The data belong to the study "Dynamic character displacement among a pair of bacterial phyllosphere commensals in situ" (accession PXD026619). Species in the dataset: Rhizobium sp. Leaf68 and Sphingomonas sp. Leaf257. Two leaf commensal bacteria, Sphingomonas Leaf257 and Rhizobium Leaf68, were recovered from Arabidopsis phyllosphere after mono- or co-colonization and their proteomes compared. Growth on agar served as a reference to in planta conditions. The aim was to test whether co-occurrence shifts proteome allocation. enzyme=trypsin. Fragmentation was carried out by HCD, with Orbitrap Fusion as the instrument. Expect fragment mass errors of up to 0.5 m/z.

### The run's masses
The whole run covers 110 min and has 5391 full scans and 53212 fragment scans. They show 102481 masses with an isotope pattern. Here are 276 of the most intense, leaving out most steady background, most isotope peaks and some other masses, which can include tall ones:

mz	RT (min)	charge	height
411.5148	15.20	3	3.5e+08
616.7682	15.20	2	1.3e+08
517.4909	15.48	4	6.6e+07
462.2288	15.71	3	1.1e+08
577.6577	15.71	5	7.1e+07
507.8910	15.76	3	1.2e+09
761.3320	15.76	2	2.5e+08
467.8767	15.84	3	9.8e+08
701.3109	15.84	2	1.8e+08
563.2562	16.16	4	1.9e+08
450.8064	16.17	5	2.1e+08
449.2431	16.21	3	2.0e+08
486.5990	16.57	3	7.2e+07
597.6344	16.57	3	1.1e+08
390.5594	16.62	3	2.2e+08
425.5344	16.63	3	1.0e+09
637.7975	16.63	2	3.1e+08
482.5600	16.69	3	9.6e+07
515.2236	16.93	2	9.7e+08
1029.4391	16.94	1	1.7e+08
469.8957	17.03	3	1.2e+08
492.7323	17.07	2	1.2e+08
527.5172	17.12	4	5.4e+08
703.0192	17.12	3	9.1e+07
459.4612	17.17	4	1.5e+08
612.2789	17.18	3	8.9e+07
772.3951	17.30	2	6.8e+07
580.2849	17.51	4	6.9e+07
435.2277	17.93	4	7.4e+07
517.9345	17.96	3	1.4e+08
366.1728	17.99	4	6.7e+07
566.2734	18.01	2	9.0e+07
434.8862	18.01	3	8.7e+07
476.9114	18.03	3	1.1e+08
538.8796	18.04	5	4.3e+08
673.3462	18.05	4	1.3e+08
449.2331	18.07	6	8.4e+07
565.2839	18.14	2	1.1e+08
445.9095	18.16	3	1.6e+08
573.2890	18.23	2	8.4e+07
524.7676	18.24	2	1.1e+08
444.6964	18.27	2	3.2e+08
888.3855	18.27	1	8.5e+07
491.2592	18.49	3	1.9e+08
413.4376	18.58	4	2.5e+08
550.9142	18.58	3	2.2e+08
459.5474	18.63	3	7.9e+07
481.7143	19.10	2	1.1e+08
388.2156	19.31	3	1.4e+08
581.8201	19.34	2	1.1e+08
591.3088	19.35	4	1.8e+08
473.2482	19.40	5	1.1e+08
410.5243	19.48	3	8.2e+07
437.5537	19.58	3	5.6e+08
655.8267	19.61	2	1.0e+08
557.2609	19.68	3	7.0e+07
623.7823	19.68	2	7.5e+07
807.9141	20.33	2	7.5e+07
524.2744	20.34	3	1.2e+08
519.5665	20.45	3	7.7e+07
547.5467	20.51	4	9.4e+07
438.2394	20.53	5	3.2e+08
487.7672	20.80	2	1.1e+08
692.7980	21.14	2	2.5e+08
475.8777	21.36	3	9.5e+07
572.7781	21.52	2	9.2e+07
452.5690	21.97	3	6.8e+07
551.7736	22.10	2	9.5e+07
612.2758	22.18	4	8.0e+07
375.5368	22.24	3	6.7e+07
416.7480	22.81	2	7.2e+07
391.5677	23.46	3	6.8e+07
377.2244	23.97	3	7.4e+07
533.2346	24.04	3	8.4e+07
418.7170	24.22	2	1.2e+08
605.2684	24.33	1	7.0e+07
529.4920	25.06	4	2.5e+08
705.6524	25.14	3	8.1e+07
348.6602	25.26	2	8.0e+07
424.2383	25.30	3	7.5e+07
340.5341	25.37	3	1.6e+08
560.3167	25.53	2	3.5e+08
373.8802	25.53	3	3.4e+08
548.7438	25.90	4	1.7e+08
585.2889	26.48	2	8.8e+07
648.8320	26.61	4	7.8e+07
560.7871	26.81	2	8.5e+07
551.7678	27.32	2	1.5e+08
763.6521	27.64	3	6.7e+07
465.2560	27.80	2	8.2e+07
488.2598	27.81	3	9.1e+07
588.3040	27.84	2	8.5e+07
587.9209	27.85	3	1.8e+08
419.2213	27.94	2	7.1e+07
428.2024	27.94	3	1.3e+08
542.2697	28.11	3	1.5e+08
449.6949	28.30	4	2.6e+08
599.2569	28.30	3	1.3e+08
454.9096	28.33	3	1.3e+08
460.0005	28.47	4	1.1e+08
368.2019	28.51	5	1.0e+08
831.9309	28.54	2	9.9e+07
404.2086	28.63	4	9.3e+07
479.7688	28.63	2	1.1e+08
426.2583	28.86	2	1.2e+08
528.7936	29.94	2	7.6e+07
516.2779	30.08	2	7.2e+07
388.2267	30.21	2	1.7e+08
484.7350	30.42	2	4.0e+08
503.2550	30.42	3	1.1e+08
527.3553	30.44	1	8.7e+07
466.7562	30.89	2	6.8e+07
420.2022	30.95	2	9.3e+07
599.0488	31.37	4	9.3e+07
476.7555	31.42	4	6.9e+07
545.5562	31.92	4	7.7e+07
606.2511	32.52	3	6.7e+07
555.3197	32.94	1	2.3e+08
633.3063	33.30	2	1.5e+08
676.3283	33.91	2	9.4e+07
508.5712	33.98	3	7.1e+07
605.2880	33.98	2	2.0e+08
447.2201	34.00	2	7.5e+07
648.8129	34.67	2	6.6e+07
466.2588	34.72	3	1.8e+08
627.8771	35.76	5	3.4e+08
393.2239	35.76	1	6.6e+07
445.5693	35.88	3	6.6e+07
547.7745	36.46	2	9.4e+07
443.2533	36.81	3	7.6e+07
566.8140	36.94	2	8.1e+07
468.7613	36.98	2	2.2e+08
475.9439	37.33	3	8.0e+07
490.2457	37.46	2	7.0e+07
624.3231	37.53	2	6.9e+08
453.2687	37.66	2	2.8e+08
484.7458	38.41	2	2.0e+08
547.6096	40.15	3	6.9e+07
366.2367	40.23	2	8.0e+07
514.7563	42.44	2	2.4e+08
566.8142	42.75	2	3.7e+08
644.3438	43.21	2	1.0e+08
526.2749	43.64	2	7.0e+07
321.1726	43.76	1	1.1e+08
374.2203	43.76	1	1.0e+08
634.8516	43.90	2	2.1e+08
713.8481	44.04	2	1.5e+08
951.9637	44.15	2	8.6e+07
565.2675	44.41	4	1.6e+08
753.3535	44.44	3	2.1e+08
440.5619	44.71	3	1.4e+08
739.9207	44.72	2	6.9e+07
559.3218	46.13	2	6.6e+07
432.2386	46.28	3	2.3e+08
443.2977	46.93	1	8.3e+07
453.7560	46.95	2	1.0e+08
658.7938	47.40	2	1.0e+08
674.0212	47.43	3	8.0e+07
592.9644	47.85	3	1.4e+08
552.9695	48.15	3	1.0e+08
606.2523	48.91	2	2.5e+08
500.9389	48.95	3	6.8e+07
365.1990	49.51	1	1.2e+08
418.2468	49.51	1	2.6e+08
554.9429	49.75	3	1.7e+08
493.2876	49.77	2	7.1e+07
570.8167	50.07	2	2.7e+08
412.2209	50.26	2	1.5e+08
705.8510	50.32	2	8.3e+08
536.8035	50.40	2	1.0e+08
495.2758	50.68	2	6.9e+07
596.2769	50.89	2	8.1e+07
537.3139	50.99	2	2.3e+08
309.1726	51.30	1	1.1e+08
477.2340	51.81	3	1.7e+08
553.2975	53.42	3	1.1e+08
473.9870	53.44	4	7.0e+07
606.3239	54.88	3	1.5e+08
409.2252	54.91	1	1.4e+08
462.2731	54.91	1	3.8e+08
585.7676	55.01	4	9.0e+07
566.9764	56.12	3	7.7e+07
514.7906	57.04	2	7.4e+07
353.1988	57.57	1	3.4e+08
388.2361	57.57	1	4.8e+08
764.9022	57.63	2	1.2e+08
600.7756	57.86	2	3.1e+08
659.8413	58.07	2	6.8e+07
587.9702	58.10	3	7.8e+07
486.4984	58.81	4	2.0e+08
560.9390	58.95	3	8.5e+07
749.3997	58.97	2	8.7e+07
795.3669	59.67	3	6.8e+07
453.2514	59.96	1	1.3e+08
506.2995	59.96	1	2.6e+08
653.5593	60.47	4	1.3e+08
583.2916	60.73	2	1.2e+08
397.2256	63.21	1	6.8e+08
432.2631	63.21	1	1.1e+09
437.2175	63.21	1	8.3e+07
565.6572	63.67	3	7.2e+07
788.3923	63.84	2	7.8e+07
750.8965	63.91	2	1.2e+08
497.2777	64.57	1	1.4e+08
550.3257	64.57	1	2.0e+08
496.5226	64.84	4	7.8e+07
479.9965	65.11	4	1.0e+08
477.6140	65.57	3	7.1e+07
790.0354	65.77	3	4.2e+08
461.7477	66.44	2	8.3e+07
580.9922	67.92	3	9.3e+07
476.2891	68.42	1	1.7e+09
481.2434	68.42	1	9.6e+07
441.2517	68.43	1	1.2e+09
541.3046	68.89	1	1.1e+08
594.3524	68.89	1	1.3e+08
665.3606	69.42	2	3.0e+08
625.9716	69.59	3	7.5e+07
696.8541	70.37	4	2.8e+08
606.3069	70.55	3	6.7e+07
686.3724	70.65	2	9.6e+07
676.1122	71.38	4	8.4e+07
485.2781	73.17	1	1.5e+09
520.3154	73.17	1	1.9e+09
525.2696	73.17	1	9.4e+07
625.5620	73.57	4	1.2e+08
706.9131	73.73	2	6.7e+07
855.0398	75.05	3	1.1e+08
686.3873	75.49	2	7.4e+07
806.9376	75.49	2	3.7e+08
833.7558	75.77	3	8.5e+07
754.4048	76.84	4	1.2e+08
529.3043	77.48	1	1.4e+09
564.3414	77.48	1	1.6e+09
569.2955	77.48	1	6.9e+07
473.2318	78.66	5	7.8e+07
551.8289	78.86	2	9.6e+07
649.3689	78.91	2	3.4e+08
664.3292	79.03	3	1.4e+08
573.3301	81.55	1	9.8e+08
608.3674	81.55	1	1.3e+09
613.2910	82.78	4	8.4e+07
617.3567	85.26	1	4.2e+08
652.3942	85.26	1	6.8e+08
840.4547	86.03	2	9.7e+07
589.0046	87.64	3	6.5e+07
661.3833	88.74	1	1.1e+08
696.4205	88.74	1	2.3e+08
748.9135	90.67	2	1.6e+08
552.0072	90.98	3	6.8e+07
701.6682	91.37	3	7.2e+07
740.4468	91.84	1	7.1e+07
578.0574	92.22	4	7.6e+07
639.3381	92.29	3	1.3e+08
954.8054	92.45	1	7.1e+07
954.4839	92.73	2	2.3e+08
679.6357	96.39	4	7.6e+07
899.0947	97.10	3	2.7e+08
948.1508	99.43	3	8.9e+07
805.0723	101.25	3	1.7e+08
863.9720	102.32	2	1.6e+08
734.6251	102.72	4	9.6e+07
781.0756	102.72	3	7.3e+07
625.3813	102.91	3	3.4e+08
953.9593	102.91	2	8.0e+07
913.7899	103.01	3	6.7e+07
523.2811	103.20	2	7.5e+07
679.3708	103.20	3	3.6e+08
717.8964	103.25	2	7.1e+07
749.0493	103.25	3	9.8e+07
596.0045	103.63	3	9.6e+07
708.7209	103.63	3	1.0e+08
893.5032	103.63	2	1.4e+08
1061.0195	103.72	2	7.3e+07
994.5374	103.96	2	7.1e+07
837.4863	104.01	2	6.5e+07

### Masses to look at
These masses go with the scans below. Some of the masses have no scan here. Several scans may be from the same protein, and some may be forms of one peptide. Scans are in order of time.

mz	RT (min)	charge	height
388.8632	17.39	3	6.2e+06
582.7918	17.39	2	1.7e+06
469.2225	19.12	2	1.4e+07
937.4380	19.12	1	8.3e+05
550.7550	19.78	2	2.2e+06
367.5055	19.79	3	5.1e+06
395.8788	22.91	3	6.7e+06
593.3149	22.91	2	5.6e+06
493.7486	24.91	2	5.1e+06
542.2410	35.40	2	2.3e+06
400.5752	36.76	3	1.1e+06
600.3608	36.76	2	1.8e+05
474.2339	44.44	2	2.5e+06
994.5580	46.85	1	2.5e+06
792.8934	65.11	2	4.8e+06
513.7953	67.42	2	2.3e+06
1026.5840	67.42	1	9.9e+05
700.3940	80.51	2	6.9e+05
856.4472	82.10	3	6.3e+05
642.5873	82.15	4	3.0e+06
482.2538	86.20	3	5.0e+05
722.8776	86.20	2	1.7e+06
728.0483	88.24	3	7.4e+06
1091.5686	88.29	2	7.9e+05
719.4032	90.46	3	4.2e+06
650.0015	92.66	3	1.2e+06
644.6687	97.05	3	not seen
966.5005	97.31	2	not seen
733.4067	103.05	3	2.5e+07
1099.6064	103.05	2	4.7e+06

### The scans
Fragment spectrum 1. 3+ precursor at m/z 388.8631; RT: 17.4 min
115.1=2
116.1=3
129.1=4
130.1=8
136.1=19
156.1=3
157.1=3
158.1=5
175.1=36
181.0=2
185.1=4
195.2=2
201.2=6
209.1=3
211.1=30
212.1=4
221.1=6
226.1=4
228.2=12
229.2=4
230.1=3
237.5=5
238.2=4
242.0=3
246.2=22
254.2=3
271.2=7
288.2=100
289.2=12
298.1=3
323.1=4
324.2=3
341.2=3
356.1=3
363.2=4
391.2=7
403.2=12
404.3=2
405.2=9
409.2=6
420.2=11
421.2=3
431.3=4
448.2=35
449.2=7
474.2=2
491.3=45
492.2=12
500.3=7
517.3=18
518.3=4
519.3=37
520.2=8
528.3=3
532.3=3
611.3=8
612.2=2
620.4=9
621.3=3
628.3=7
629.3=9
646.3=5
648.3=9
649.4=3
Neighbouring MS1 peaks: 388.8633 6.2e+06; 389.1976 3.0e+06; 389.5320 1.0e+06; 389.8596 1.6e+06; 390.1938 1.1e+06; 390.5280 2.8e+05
Sequence: ARYGAENDIR
Est. probability: 0.99
Could also be: nothing close
Annotated peaks: y2+ (288.2), b5+ (519.3), y1+ (175.1), b4+ (448.2), b2-NH3+ (211.1), imm. Y (136.1), y4+ (517.3), b2+ (228.2), y3+ (403.2), a4+ (420.2), y5-NH3+ (629.3), b6+ (648.3), b5+ 13C (520.2), b3+ (391.2), b4+ 13C (449.2), y4-NH3+ (500.3), y2-NH3+ (271.2), y1-NH3+ (158.1), y5+ (646.3), a3+ (363.2), y4+ 13C (518.3), b6+ 13C (649.4), y3+ 13C (404.3)

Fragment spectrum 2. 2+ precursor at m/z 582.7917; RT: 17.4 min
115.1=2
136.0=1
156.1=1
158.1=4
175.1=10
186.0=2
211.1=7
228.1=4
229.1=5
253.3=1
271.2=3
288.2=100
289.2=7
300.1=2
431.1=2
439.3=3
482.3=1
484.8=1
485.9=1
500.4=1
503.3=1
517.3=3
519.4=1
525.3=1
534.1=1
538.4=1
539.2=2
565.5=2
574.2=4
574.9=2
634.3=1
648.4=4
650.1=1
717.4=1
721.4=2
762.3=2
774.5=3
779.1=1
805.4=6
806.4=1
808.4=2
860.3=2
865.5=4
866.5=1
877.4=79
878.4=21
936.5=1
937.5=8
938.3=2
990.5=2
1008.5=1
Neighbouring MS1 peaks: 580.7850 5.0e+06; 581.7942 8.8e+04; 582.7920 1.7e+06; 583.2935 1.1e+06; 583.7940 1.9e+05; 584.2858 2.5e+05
The same neutral mass as scan 1, in a different charge state and at about the same time. The peaks in common include that scan's b2+, b6+, y1+, y2+ and y4+.
Sequence: ARYGAENDIR
Est. probability: 0.99
Could also be: nothing close
Annotated peaks: y2+ (288.2), b8+ (877.4), b8+ 13C (878.4), y1+ (175.1), y8+ (937.5), b2-NH3+ (211.1), b6+ (648.4), y1-NH3+ (158.1), b2+ (228.1), y7+ (774.5), y4+ (517.3), b8++ (439.3), y2-NH3+ (271.2), b8-NH3+ (860.3), b9+ (990.5), y8+ 13C (938.3)

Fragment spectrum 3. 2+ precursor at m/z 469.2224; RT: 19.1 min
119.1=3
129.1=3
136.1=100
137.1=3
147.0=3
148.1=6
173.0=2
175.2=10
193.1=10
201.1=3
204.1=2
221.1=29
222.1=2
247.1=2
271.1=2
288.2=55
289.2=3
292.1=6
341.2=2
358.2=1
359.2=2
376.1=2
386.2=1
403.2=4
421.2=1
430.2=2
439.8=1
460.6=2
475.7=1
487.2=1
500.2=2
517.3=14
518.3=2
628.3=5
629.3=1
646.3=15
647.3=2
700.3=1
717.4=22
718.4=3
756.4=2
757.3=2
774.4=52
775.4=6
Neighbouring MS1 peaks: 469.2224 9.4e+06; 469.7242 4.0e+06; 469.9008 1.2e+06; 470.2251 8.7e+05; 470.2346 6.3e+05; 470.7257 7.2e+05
Relative to scan 1, the neutral mass is about 227.14 Da lighter. The peaks in common include that scan's y1+, y2+, y4+ and y5+. Shifted by that mass: scan 1's b4+ to 221.1 (b2+ here), b5+ to 292.1 (b3+ here), b6+ to 421.2 (b4+ here).
Sequence: YGAENDIR
Est. probability: 0.99
Could also be: nothing close
Annotated peaks: y2+ (288.2), y7+ (774.4), b2+ (221.1), y6+ (717.4), y5+ (646.3), y4+ (517.3), y1+ (175.2), a2+ (193.1), y7+ 13C (775.4), b3+ (292.1), y5-H2O+ (628.3), y6+ 13C (718.4), y7-NH3+ (757.3), y2-NH3+ (271.1), y4-NH3+ (500.2), y5+ 13C (647.3), b4+ (421.2)

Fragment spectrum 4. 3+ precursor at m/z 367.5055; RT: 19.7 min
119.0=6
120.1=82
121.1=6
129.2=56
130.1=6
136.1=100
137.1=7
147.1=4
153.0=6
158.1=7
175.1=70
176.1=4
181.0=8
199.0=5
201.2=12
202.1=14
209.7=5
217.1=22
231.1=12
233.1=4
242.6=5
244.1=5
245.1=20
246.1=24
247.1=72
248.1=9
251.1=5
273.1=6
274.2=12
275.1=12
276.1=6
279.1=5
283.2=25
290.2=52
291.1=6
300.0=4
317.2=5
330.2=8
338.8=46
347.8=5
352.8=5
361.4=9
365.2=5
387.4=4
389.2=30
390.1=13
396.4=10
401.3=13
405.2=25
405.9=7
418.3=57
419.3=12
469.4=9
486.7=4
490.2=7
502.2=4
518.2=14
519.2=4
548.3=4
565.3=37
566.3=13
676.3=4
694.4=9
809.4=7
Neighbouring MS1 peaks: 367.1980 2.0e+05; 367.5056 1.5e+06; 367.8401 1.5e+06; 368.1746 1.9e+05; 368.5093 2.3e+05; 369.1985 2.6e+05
Sequence: QYDEFKDR
Est. probability: 0.99
Could also be: nothing close
Annotated peaks: imm. Y (136.1), imm. F (120.1), y1+ (175.1), y3+ (418.3), y2+ (290.2), y4+ (565.3), b3-H2O+ (389.2), y4++ (283.2), y6++ (405.2), b4-H2O+ (518.2), y3-NH3+ (401.3), y4+ 13C (566.3), b2-H2O+ or y4-H2O++ (274.2), y3+ 13C (419.3), y6-H2O++ (396.4), y5+ (694.4), y6+ (809.4), y1-NH3+ (158.1), y2-NH3+ (273.1), y5++ (347.8), y7++ (486.7)

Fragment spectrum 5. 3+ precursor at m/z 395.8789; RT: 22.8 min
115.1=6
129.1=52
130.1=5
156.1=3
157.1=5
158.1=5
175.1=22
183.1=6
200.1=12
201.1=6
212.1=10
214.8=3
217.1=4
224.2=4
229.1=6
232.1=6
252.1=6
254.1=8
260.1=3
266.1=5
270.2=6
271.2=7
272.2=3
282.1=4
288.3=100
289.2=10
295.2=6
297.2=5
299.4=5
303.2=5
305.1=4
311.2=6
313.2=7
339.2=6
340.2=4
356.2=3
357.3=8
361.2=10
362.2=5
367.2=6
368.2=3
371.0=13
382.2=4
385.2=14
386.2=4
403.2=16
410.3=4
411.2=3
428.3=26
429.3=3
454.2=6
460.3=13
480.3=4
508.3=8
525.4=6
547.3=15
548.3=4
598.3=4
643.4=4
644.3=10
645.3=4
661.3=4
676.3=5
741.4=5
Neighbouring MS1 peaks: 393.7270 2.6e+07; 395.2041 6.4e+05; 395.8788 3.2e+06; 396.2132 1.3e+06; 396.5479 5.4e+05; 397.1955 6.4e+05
Sequence: AKLDPNSGDLR
Est. probability: 0.99
Could also be: nothing close
Annotated peaks: y2+ (288.3), b4+ (428.3), y1+ (175.1), y3+ (403.2), y5+ (547.3), y3-H2O+ (385.2), y4+ (460.3), b2+ (200.1), y6-NH3+ (644.3), b5-H2O++ (254.1), b5-NH3+ (508.3), y2-NH3+ (271.2), b3+ (313.2), b3-H2O+ (295.2), b2-NH3+ (183.1), b5+ (525.4), y2-H2O+ (270.2), y1-NH3+ (158.1), b4-H2O+ (410.3), y6-NH3+ 13C (645.3), y5+ 13C (548.3), y6+ (661.3), b4+ 13C (429.3)

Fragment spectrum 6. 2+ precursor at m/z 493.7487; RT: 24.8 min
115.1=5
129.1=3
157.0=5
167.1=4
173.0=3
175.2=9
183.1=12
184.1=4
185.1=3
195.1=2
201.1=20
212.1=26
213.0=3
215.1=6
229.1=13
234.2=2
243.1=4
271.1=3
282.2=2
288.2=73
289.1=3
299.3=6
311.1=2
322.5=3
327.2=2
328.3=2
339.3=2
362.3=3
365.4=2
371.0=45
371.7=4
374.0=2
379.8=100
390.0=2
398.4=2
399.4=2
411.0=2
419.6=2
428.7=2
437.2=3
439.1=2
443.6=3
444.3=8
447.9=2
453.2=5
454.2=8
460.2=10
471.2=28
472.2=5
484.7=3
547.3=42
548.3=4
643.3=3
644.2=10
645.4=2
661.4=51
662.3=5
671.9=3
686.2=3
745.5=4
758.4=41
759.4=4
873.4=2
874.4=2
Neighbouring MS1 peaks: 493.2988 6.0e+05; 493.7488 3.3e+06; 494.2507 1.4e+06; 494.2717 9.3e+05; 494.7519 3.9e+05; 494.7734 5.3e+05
Compared with scan 5, the neutral mass is about 199.13 Da lighter. Recurring here: scan 5's y1+, y2+, y4+, y5+ and y6+. Shifted by that mass: that scan's b4+ to 229.1 (b2+ here).
Sequence: LDPNSGDLR
Est. probability: 0.99
Could also be: nothing close
Annotated peaks: y7++ (379.8), y2+ (288.2), y6+ (661.4), y5+ (547.3), y7+ (758.4), b2-NH3+ (212.1), a2+ (201.1), b2+ (229.1), y4+ (460.2), y6-NH3+ (644.2), y1+ (175.2), y1-H2O+ (157.0), y6+ 13C (662.3), y5+ 13C (548.3), y7+ 13C (759.4), y8++ (437.2), p-H2O++ (484.7), y6-H2O+ (643.3), y2-NH3+ (271.1), y6-NH3+ 13C (645.4)

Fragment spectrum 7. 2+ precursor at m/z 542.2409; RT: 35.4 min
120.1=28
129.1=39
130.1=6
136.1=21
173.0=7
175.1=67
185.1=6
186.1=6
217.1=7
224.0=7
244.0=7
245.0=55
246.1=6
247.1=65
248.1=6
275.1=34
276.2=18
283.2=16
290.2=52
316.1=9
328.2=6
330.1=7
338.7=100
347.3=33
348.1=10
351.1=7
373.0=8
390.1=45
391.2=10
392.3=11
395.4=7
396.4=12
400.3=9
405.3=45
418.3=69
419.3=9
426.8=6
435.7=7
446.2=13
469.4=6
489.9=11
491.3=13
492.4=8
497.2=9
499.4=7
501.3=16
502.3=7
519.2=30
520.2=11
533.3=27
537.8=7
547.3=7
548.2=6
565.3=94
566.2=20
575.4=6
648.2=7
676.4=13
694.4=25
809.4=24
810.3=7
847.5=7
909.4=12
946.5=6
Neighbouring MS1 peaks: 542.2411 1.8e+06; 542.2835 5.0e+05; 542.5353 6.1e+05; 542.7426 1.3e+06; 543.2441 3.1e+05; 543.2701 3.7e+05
Relative to scan 4, the neutral mass is about 17.03 Da lighter. Recurring here: scan 4's y1+, y2+, y3+, y4+, y4++, y5+, y6+ and y6++.
Sequence: (pyro)-QYDEFKDR
Est. probability: 0.99
Could also be: nothing close
Annotated peaks: y4+ (565.3), y3+ (418.3), y1+ (175.1), a2+ (247.1), y2+ (290.2), b3+ (390.1), y6++ (405.3), b2+ (275.1), b4+ (519.2), imm. F (120.1), p-H2O++ (533.3), y5+ (694.4), y6+ (809.4), imm. Y (136.1), y4+ 13C (566.2), y4++ (283.2), y5-H2O+ (676.4), b7+ (909.4), y6-H2O++ (396.4), b4+ 13C (520.2), b3+ 13C (391.2), y3+ 13C (419.3), b3-NH3+ (373.0), y4-H2O+ (547.3), y6+ 13C (810.3), b5-H2O+ (648.2)

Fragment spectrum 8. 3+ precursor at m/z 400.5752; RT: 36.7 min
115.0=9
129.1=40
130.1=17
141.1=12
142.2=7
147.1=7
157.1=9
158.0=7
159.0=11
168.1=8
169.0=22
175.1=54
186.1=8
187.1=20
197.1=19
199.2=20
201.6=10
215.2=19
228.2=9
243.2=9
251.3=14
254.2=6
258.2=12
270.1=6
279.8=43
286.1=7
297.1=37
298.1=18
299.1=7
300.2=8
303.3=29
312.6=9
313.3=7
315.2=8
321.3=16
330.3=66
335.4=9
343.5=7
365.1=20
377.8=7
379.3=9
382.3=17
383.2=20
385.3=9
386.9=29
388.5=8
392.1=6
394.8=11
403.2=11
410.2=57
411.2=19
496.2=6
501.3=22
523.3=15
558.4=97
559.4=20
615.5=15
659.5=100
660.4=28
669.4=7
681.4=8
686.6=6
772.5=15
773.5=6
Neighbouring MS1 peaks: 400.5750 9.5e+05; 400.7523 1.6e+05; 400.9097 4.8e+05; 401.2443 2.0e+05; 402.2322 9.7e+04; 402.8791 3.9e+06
Sequence: QGEIITGVVKR
Est. probability: 0.99
Could also be: nothing close
Annotated peaks: y6+ (659.5), y5+ (558.4), y6++ (330.3), b4-H2O+ (410.2), y1+ (175.1), y5++ (279.8), b3-H2O+ (297.1), y7++ (386.9), y2+ (303.3), y6+ 13C (660.4), b2-NH3+ (169.0), y4+ (501.3), y5+ 13C (559.4), b5-H2O+ (523.3), y7+ (772.5), y4++ (251.3), p-H2O+++ (394.8), y3++ (201.6), y3-NH3+ (385.3), y1-H2O+ (157.1), b2-H2O+ (168.1), b3+ (315.2), b2+ (186.1), y2-NH3+ (286.1), y7-H2O++ (377.8), y7+ 13C (773.5)

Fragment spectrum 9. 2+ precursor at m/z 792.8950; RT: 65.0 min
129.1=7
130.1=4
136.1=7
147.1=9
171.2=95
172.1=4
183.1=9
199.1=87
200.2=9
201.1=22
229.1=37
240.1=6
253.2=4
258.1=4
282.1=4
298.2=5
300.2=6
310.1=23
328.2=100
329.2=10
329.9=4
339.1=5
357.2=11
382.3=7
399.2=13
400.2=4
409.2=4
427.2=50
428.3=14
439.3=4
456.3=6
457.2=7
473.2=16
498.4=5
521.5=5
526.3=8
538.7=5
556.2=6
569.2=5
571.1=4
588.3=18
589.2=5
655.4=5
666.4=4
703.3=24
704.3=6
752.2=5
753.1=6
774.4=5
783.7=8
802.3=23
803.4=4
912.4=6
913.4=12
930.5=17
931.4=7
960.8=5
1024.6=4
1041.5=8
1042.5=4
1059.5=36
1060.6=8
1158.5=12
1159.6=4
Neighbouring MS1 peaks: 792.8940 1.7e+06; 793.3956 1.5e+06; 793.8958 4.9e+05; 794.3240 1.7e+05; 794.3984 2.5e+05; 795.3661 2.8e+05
Sequence: VVEVVEQVDDYYK
Est. probability: 0.99
Could also be: nothing close
Annotated peaks: b3+ (328.2), a2+ (171.2), b2+ (199.1), b4+ (427.2), y8+ (1059.5), y5+ (703.3), y2+ or b3-H2O+ (310.1), y6+ (802.3), y4+ (588.3), y7+ (930.5), y3+ (473.2), b4+ 13C (428.3), a4+ (399.2), y9+ (1158.5), y7-NH3+ (913.4), y1+ (147.1), y8+ 13C (1060.6), p-H2O++ (783.7), b5+ (526.3), y8-H2O+ (1041.5), y7+ 13C (931.4), imm. Y (136.1), y1-H2O+ (129.1), a3+ (300.2), y5+ 13C (704.3), y7-H2O+ (912.4), a5+ (498.4), y4+ 13C (589.2), b6+ (655.4), y6+ 13C (803.4), b4-H2O+ (409.2), y9+ 13C (1159.6)

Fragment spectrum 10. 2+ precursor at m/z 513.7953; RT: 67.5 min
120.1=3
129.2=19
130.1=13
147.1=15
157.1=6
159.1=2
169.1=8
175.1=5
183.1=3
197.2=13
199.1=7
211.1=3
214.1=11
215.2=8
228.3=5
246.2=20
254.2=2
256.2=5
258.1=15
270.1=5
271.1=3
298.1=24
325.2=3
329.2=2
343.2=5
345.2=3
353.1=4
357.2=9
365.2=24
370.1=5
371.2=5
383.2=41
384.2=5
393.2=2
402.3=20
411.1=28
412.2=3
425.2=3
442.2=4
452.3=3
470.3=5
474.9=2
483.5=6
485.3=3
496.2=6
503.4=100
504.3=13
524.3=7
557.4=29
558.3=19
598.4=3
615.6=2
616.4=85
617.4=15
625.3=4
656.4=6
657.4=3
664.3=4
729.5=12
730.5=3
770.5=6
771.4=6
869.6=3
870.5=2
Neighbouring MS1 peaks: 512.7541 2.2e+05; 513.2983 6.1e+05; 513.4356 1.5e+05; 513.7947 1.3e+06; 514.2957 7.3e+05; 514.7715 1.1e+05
Sequence: (pyro)-QGEIITGVVK
Est. probability: 0.99
Could also be: nothing close
Annotated peaks: y5+ (503.4), y6+ (616.4), a4+ (383.2), b4+ (411.1), y7++ (365.2), b3+ (298.1), y2+ (246.2), y4+ (402.3), y1-H2O+ (129.2), y6+ 13C (617.4), y1+ (147.1), y5+ 13C (504.3), y7+ (729.5), b2+ (169.1), b5+ (524.3), a3+ (270.1), b6+ (625.3), b7-H2O+ (664.3), y3+ (345.2), b4+ 13C (412.2), y6-H2O+ (598.4), y5-H2O+ (485.3), y7+ 13C (730.5), b4-H2O+ (393.2)

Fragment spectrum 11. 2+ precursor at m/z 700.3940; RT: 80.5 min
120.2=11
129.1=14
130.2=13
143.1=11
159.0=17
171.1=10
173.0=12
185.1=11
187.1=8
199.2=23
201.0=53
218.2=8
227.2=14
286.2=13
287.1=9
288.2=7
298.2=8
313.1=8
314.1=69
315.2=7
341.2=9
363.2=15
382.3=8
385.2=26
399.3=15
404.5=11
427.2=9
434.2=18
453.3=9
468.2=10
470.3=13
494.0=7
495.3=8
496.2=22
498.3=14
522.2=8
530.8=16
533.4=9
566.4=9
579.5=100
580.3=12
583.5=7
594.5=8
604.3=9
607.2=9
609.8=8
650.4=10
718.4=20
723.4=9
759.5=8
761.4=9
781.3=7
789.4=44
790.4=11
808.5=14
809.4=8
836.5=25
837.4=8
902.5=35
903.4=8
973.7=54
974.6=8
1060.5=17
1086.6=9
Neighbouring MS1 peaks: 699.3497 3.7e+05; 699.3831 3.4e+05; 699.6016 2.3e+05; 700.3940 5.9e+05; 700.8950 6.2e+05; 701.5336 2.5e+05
Sequence: AELIAIANAVASEK
Est. probability: 0.99
Could also be: nothing close
Annotated peaks: b3+ (314.1), y10+ (973.7), b2+ (201.0), y8+ (789.4), y9+ (902.5), y7+ (718.4), y4+ (434.2), y3+ (363.2), a4+ (399.3), y1-H2O+ (129.1), b5+ (498.3), a5+ (470.3), a3+ (286.2), a2+ (173.0), y8+ 13C (790.4), y6+ (604.3), b4+ (427.2), y11+ (1086.6), y5+ (533.4), y10+ 13C (974.6), y9+ 13C (903.4), a6+ (583.5)

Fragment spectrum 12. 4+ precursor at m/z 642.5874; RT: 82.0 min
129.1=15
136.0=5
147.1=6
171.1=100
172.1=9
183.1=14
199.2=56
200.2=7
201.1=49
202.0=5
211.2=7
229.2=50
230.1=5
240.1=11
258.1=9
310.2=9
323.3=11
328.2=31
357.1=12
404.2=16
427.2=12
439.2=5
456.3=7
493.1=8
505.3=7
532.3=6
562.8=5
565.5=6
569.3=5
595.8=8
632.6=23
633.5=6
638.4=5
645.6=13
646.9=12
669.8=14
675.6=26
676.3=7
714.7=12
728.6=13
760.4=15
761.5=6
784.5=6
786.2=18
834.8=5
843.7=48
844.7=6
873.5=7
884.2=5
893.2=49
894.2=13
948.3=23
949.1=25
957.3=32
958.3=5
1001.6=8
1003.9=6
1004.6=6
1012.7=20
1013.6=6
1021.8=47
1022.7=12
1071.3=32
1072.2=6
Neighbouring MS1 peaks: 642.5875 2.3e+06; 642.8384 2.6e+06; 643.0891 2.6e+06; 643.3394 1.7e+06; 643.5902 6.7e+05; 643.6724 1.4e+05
Compared with scan 9, this peptide measures about 982.55 Da heavier. Shared peaks include that scan's b2+, b3+, b4+ and y1+.
Sequence: VVEVVEQVDDYYKQIDLKGAEK
Est. probability: 0.99
Could also be: nothing close
Annotated peaks: a2+ (171.1), b2+ (199.2), y15++ (893.2), y14++ (843.7), y17++ (1021.8), y16++ (957.3), y18++ (1071.3), b3+ (328.2), y17-H2O++ (1012.7), y13++ (786.2), y4+ (404.2), y7+ (760.4), y1-H2O+ (129.1), y12++ (728.6), y6+ (645.6), y11++ (646.9), b4+ (427.2), y18+++ (714.7), y6++ (323.3), b3-H2O+ (310.2), y15+++ (595.8), y9+ (1001.6), y8+ (873.5), y7+ 13C (761.5), y10++ (565.5), y1+ (147.1), y5+ (532.3), imm. Y (136.0)

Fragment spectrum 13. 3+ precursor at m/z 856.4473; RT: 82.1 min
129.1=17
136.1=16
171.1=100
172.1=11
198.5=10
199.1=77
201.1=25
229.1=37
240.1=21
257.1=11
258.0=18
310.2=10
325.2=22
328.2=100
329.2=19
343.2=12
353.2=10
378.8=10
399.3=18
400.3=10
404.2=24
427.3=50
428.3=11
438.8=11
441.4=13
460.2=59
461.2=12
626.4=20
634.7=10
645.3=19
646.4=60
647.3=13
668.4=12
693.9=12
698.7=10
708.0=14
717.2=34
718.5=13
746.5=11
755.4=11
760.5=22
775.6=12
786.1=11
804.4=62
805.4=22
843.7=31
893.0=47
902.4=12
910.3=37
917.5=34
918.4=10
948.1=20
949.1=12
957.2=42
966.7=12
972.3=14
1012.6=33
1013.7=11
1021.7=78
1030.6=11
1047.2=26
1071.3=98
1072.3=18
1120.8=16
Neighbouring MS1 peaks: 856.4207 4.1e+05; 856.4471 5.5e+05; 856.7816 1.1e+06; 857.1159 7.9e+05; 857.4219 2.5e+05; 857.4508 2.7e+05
Same neutral mass as scan 12, at another charge and at about the same time. The peaks in common include that scan's y6+, y7+, y13++, y14++, y15++, y16++, y17++ and y18++.
Sequence: VVEVVEQVDDYYKQIDLKGAEK
Est. probability: 0.99
Could also be: nothing close
Annotated peaks: b3+ (328.2), a2+ (171.1), y18++ (1071.3), y17++ (1021.7), b2+ (199.1), b4+ (427.3), y15++ (893.0), y16++ (957.2), y14++ (843.7), y4+ (404.2), y7+ (760.5), y16-H2O++ (948.1), y6+ (645.3), y1-H2O+ (129.1), y19++ (1120.8), imm. Y (136.1), y13++ (786.1), b4+ 13C (428.3), a7+ (755.4), b3-H2O+ (310.2)

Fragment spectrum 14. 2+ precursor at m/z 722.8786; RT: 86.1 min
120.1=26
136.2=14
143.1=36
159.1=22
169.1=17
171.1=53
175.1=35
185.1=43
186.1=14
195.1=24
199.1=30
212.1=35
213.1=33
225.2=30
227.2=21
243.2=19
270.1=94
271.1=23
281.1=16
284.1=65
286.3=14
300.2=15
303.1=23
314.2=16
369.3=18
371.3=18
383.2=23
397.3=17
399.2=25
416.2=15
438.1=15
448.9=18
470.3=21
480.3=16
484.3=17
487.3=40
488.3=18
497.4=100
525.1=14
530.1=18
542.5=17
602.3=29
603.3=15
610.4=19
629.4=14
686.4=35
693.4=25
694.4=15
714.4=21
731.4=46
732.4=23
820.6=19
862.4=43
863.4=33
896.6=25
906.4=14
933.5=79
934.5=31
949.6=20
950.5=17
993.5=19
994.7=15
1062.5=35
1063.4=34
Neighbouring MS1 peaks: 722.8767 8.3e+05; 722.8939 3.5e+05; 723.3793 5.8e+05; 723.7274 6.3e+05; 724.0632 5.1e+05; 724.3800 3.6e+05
Sequence: GIVIEAMEDAIQR
Est. probability: 0.99
Could also be: nothing close
Annotated peaks: b3+ (270.1), y8+ (933.5), b2+ (171.1), y6+ (731.4), y7+ (862.4), y4+ (487.3), a2+ (143.1), y1+ (175.1), y9+ (1062.5), y8+ 13C (934.5), y5+ (602.3), b4+ (383.2), y2+ (303.1), y6+ 13C (732.4), b7+ (714.4), a5+ (484.3), y5+ 13C (603.3), y3+ (416.2)

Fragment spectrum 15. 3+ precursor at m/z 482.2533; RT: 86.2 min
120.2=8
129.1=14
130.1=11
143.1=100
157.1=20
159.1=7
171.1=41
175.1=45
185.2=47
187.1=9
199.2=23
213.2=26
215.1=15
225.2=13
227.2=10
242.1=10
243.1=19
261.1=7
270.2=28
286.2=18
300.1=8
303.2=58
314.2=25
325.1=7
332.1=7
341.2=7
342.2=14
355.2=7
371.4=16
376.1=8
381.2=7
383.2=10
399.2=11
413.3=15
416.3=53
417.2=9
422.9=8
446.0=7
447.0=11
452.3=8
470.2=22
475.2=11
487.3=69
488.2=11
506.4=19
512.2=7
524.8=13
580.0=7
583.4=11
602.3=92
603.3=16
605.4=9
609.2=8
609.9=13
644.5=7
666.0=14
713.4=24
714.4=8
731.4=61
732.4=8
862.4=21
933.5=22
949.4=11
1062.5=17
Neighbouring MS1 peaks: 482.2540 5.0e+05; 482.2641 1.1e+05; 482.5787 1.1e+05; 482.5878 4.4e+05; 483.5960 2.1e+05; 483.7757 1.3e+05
The same neutral mass as scan 14, at another charge and at about the same time. Recurring here: that scan's y2+, y3+, y4+, y5+, y6+, y7+, y8+ and y9+.
Sequence: GIVIEAMEDAIQR
Est. probability: 0.99
Could also be: nothing close
Annotated peaks: a2+ (143.1), y5+ (602.3), y4+ (487.3), y6+ (731.4), y2+ (303.2), y3+ (416.3), y1+ (175.1), b2+ (171.1), b3+ (270.2), y6-H2O+ (713.4), y8+ (933.5), y4-NH3+ (470.2), y7+ (862.4), y1-H2O+ (157.1), b10-H2O++ (506.4), y9+ (1062.5), y5+ 13C (603.3), b8-H2O++ (413.3), y4+ 13C (488.2), b6+ (583.4), y3-NH3+ (399.2), a3+ (242.1), b4+ (383.2), y3+ 13C (417.2), y6+ 13C (732.4), a4+ (355.2), b5+ (512.2)

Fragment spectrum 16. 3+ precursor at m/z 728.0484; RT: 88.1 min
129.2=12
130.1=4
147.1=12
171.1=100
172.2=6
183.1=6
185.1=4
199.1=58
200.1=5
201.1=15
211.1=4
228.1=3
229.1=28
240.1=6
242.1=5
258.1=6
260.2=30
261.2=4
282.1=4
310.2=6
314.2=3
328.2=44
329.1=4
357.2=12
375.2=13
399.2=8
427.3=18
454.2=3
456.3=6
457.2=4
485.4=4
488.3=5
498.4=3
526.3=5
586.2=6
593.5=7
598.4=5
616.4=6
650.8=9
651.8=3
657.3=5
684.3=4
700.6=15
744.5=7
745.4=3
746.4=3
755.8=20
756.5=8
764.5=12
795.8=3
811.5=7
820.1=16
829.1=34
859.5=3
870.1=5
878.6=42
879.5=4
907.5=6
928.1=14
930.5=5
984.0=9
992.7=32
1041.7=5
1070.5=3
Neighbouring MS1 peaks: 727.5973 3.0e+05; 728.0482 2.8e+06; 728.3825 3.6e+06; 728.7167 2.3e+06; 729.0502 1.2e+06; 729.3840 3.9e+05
Compared with scan 13, the neutral mass is about 385.20 Da lighter. Recurring here: scan 13's b2+, b3+ and b4+. Shifted by that mass, divided by the ion's charge: scan 13's y6+ to 260.2 (y2+ here), y7+ to 375.2 (y3+ here), y13++ to 593.5 (y9++ here), y14++ to 650.8 (y10++ here), y15++ to 700.6 (y11++ here).
Sequence: VVEVVEQVDDYYKQIDLK
Est. probability: 0.99
Could also be: nothing close
Annotated peaks: a2+ (171.1), b2+ (199.1), b3+ (328.2), y14++ (878.6), y13++ (829.1), y16++ (992.7), y2+ (260.2), b4+ (427.3), y13-H2O++ (820.1), y11++ (700.6), y15++ (928.1), y3+ (375.2), y1-H2O+ (129.2), y12++ (764.5), y1+ (147.1), y3-H2O+ (357.2), y10++ (650.8), y16-NH3++ or y16-H2O++ (984.0), a4+ (399.2), y9++ (593.5), y6+ (744.5), y5+ (616.4), y7+ (907.5), b3-H2O+ (310.2), y4+ (488.3), y5-H2O+ (598.4), b5+ (526.3), y8+ (1070.5), y6+ 13C (745.4)

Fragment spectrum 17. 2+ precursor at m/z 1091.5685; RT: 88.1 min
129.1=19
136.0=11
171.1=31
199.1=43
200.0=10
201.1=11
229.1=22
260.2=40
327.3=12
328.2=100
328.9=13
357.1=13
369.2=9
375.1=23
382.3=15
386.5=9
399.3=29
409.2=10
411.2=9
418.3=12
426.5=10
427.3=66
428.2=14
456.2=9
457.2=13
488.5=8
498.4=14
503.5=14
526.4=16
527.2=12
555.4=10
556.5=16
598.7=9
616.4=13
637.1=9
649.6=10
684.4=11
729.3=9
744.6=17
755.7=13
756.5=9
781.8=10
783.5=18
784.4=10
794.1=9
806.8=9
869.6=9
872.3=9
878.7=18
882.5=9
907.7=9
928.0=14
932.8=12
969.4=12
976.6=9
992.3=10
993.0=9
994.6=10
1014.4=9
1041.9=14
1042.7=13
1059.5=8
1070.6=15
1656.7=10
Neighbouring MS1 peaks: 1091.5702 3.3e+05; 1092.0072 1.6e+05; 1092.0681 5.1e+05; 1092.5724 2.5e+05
Same neutral mass as scan 16, in a different charge state and at about the same time. The peaks in common include scan 16's b5+, y2+, y3+, y5+, y6+, y8+, y14++ and y15++.
Sequence: VVEVVEQVDDYYKQIDLK
Est. probability: 0.99
Could also be: nothing close
Annotated peaks: b3+ (328.2), b4+ (427.3), b2+ (199.1), y2+ (260.2), a2+ (171.1), a4+ (399.3), y3+ (375.1), y1-H2O+ (129.1), b7+ (783.5), y14++ (878.7), y6+ (744.6), b5+ (526.4), y8+ (1070.6), a5+ (498.4), y15++ (928.0), b4+ 13C (428.2), y5+ (616.4), imm. Y (136.0), b4-H2O+ (409.2), b7+ 13C (784.4), y13+ (1656.7), b8+ (882.5), y14-H2O++ (869.6)

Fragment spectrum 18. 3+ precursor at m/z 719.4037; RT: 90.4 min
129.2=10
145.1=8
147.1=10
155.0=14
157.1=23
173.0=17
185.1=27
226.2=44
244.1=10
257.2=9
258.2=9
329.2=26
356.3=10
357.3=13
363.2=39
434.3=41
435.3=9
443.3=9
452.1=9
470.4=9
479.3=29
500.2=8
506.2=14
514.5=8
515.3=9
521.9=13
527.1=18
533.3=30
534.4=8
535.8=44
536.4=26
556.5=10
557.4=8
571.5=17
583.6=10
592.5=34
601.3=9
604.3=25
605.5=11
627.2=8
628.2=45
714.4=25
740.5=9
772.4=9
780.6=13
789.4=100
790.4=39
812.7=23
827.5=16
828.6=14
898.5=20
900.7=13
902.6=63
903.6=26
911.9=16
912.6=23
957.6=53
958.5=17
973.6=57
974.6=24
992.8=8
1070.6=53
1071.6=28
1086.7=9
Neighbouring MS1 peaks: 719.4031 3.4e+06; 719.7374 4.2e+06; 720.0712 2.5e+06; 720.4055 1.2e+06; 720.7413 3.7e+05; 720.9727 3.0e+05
Compared with scan 11, this peptide measures about 756.42 Da heavier. Recurring here: scan 11's y3+, y4+, y5+, y6+, y8+, y9+, y10+ and y11+. Moved by the same mass: that scan's b2+ to 957.6 (b10+ here), b3+ to 1070.6 (b11+ here).
Sequence: ATAISANKAELIAIANAVASEK
Est. probability: 0.99
Could also be: nothing close
Annotated peaks: y8+ (789.4), y9+ (902.6), y10+ (973.6), b10+ (957.6), b11+ (1070.6), b13++ (628.2), b11++ (535.8), b3-H2O+ (226.2), y4+ (434.3), y8+ 13C (790.4), y3+ (363.2), b12++ (592.5), y5+ (533.3), b10++ (479.3), b11+ 13C (1071.6), y9+ 13C (903.6), a4+ (329.2), y6+ (604.3), y10+ 13C (974.6), b17++ or y16-H2O++ (812.7), b10+ 13C (958.5), b2+ (173.0), y18++ (900.7), b4+ (357.3), y6+ 13C (605.5), y1-H2O+ (129.2), y1+ (147.1), b3+ (244.1), y11+ (1086.7), y2-H2O+ or b6++ (258.2), b6+ (515.3), y4+ 13C (435.3), b8-NH3+ (740.5), y8-NH3+ (772.4), y20++ (992.8), y5+ 13C (534.4), a2+ (145.1)

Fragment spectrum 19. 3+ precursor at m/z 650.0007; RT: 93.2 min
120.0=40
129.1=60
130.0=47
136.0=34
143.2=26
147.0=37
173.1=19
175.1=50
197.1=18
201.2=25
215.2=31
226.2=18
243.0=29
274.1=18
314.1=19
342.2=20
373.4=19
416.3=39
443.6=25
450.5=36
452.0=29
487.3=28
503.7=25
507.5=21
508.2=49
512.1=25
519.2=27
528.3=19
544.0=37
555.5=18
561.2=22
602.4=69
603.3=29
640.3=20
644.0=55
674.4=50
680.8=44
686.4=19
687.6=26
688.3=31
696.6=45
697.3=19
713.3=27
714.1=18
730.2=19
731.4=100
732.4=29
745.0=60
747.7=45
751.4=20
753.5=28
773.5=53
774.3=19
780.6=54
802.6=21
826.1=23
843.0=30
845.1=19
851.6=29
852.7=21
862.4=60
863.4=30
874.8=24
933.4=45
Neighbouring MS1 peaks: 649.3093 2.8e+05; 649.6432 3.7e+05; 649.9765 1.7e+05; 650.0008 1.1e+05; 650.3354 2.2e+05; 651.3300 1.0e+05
Relative to scan 14, this peptide measures about 503.24 Da heavier. Shared peaks include that scan's y1+, y3+, y4+, y5+, y6+, y7+ and y8+. Shifted by that mass: scan 14's b2+ to 674.4 (b6+ here), b3+ to 773.5 (b7+ here).
Sequence: M(ox)IDKGIVIEAMEDAIQR
Est. probability: 0.99
Could also be: nothing close
Annotated peaks: y6+ (731.4), y5+ (602.4), y7+ (862.4), p-H2O+++ (644.0), b7+ (773.5), b6+ (674.4), y1+ (175.1), b9++ (508.2), y8+ (933.4), a1+ (120.0), y3+ (416.3), b10++ (544.0), y7+ 13C (863.4), y5+ 13C (603.3), y6+ 13C (732.4), y4+ (487.3), y6-H2O+ (713.3), b5+ (561.2), y13-H2O++ (714.1)

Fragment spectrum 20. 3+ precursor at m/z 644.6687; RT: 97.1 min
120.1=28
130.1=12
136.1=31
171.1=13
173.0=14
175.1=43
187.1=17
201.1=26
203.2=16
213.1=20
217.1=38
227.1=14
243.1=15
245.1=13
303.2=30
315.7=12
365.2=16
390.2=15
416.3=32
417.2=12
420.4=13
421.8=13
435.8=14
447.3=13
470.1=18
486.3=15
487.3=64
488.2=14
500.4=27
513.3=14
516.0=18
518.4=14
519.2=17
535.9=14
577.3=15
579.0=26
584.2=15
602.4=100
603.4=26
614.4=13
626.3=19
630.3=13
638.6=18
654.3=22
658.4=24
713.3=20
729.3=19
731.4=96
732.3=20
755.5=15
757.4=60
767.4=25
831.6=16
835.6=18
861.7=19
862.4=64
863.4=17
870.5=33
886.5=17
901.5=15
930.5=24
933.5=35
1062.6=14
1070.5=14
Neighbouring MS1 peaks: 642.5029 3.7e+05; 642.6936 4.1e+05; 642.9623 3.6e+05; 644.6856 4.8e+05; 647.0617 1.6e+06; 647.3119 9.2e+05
Against scan 19, this peptide measures about 16.00 Da lighter. The peaks in common include scan 19's y1+, y3+, y4+, y5+, y6+, y7+ and y8+. Moved by the same mass, divided by the ion's charge: scan 19's b6+ to 658.4, b7+ to 757.4, b9++ to 500.4, b10++ to 535.9.
Sequence: MIDKGIVIEAMEDAIQR
Est. probability: 0.99
Could also be: nothing close
Annotated peaks: y5+ (602.4), y6+ (731.4), y4+ (487.3), y7+ (862.4), b7+ (757.4), y1+ (175.1), a2+ (217.1), y8+ (933.5), b8+ (870.5), y3+ (416.3), y2+ (303.2), b9++ (500.4), y5+ 13C (603.4), b6+ (658.4), y6+ 13C (732.3), y6-H2O+ (713.3), y7+ 13C (863.4), b8++ (435.8), b10++ (535.9), b2-H2O+ (227.1), y9+ (1062.6), b10+ (1070.5), b2+ (245.1), y3+ 13C (417.2)

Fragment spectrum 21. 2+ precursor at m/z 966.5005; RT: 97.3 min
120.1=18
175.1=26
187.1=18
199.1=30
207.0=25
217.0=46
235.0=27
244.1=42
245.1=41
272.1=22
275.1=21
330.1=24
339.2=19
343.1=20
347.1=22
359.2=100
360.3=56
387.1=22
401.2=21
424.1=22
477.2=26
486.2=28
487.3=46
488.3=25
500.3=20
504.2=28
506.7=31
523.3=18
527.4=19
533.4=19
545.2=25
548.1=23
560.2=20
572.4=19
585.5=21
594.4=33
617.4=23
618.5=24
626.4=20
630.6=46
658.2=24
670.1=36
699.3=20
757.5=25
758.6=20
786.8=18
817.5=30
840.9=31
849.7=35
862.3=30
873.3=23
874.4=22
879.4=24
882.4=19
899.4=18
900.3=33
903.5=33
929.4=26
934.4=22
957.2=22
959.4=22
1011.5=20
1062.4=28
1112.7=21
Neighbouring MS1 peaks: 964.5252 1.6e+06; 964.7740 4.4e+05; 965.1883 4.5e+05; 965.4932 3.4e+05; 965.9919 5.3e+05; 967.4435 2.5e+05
The same neutral mass as scan 20, in a different charge state and at about the same time. The peaks in common include scan 20's b6+, b7+, y1+, y4+, y7+ and y9+.
Sequence: MIDKGIVIEAMEDAIQR
Est. probability: 0.99
Could also be: nothing close
Annotated peaks: a2+ (217.0), y4+ (487.3), y7+ (862.3), y9+ (1062.4), y1+ (175.1), b5+ (545.2), b7+ (757.5), b6+ (658.2)

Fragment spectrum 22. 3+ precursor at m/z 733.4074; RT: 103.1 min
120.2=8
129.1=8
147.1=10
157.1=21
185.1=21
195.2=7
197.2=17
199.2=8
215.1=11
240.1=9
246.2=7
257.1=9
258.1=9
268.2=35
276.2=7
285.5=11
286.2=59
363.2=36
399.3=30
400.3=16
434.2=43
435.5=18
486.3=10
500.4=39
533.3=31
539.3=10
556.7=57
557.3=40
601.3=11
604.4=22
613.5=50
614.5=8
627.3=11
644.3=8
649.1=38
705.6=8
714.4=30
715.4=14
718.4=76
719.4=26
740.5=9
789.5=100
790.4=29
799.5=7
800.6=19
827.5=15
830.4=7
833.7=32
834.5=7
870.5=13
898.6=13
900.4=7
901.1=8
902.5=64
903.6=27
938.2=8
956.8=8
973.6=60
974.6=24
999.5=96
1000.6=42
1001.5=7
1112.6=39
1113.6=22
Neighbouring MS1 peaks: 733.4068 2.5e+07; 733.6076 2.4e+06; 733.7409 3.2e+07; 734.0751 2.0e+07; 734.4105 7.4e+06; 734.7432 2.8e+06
Against scan 18, this peptide measures about 42.01 Da heavier. The peaks in common include scan 18's y3+, y4+, y5+, y6+, y8+, y9+, y10+ and y18++. Shifted by that mass: scan 18's b2+ to 215.1, b3+ to 286.2, b4+ to 399.3, b6+ to 557.3, b10+ to 999.5.
Sequence: (ac)-ATAISANKAELIAIANAVASEK
Est. probability: 0.99
Could also be: nothing close
Annotated peaks: y8+ (789.5), b10+ (999.5), y7+ (718.4), y9+ (902.5), y10+ (973.6), b3+ (286.2), b11++ (556.7), b12++ (613.5), y4+ (434.2), b10+ 13C (1000.6), b6+ (557.3), b10++ (500.4), b11+ (1112.6), b13++ (649.1), y3+ (363.2), b3-H2O+ (268.2), b17++ (833.7), y5+ (533.3), b4+ (399.3), y8+ 13C (790.4), y9+ 13C (903.6), y7+ 13C (719.4), y10+ 13C (974.6), y6+ (604.4), b11+ 13C (1113.6), b2-H2O+ (197.2), b9+ (870.5), b2+ (215.1), y1+ (147.1), b6-H2O+ (539.3), b5+ (486.3), a3+ or y2-H2O+ (258.1), y1-H2O+ (129.1), b14++ (705.6), y18++ (900.4), y2+ (276.2), b8+ (799.5)

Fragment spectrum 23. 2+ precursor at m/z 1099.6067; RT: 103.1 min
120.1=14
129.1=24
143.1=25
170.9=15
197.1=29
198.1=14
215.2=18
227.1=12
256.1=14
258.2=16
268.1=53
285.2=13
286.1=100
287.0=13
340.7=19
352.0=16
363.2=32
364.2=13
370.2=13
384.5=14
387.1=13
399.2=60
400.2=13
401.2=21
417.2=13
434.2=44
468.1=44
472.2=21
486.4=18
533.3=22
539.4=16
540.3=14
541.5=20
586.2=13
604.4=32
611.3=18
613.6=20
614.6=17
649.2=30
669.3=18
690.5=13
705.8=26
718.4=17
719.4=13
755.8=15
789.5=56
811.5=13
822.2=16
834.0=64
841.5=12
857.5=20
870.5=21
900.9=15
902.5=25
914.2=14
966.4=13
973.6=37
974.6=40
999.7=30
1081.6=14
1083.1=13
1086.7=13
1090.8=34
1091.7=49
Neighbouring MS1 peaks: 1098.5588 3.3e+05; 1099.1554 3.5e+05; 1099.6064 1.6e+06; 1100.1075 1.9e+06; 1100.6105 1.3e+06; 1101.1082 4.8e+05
Same neutral mass as scan 22, at another charge and at about the same time. Recurring here: scan 22's y3+, y4+, y5+, y6+, y7+, y8+, y9+ and y10+.
Sequence: (ac)-ATAISANKAELIAIANAVASEK
Est. probability: 0.99
Could also be: nothing close
Annotated peaks: b3+ (286.1), b4+ (399.2), y8+ (789.5), b3-H2O+ (268.1), y4+ (434.2), y10+ (973.6), p-H2O++ (1090.8), y6+ (604.4), y3+ (363.2), b2-H2O+ (197.1), y9+ (902.5), y1-H2O+ (129.1), y5+ (533.3), b9+ (870.5), b2+ (215.2), b5+ (486.4), y7+ (718.4), b6-H2O+ (539.4), a3+ or y2-H2O+ (258.2), b4+ 13C (400.2), y11+ (1086.7), y4-NH3+ (417.2)

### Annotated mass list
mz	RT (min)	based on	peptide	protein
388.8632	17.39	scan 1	ARYGAENDIR	nusA
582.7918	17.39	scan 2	ARYGAENDIR	nusA
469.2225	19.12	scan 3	YGAENDIR	nusA
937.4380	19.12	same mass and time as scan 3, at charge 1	YGAENDIR	nusA
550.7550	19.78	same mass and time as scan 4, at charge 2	QYDEFKDR	nusA
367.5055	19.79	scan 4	QYDEFKDR	nusA
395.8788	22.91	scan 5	AKLDPNSGDLR	nusA
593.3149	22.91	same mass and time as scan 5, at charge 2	AKLDPNSGDLR	nusA
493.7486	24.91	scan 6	LDPNSGDLR	nusA
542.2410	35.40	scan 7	(pyro)-QYDEFKDR	nusA
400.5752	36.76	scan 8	QGEIITGVVKR	nusA
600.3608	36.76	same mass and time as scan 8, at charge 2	QGEIITGVVKR	nusA
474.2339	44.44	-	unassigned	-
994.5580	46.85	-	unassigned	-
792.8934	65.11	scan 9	VVEVVEQVDDYYK	nusA
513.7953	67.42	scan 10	(pyro)-QGEIITGVVK	nusA
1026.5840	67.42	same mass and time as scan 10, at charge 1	(pyro)-QGEIITGVVK	nusA
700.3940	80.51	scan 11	AELIAIANAVASEK	nusA
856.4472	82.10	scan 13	VVEVVEQVDDYYKQIDLKGAEK	nusA
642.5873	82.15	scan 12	VVEVVEQVDDYYKQIDLKGAEK	nusA
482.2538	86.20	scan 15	GIVIEAMEDAIQR	nusA
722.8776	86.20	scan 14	GIVIEAMEDAIQR	nusA
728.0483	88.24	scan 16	VVEVVEQVDDYYKQIDLK	nusA
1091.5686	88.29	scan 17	VVEVVEQVDDYYKQIDLK	nusA
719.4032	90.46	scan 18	ATAISANKAELIAIANAVASEK	nusA
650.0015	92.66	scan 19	M(ox)IDKGIVIEAMEDAIQR	nusA
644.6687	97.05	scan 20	MIDKGIVIEAMEDAIQR	nusA
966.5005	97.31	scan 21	MIDKGIVIEAMEDAIQR	nusA
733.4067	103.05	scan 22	(ac)-ATAISANKAELIAIANAVASEK	nusA
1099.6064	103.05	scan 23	(ac)-ATAISANKAELIAIANAVASEK	nusA

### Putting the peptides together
- Scans 1, 2, 3, 4, 5, 6, 7, 8, 9, 10, 11, 12, 13, 14, 15, 16, 17, 18, 19, 20, 21, 22 and 23: 14 peptides of Transcription termination/antitermination protein NusA (nusA, A0ABU5LQP9, Sphingomonas sanguinis). These scans cover residues 2-40, 44-64, 68-89 and 133-151 of its 538 residues.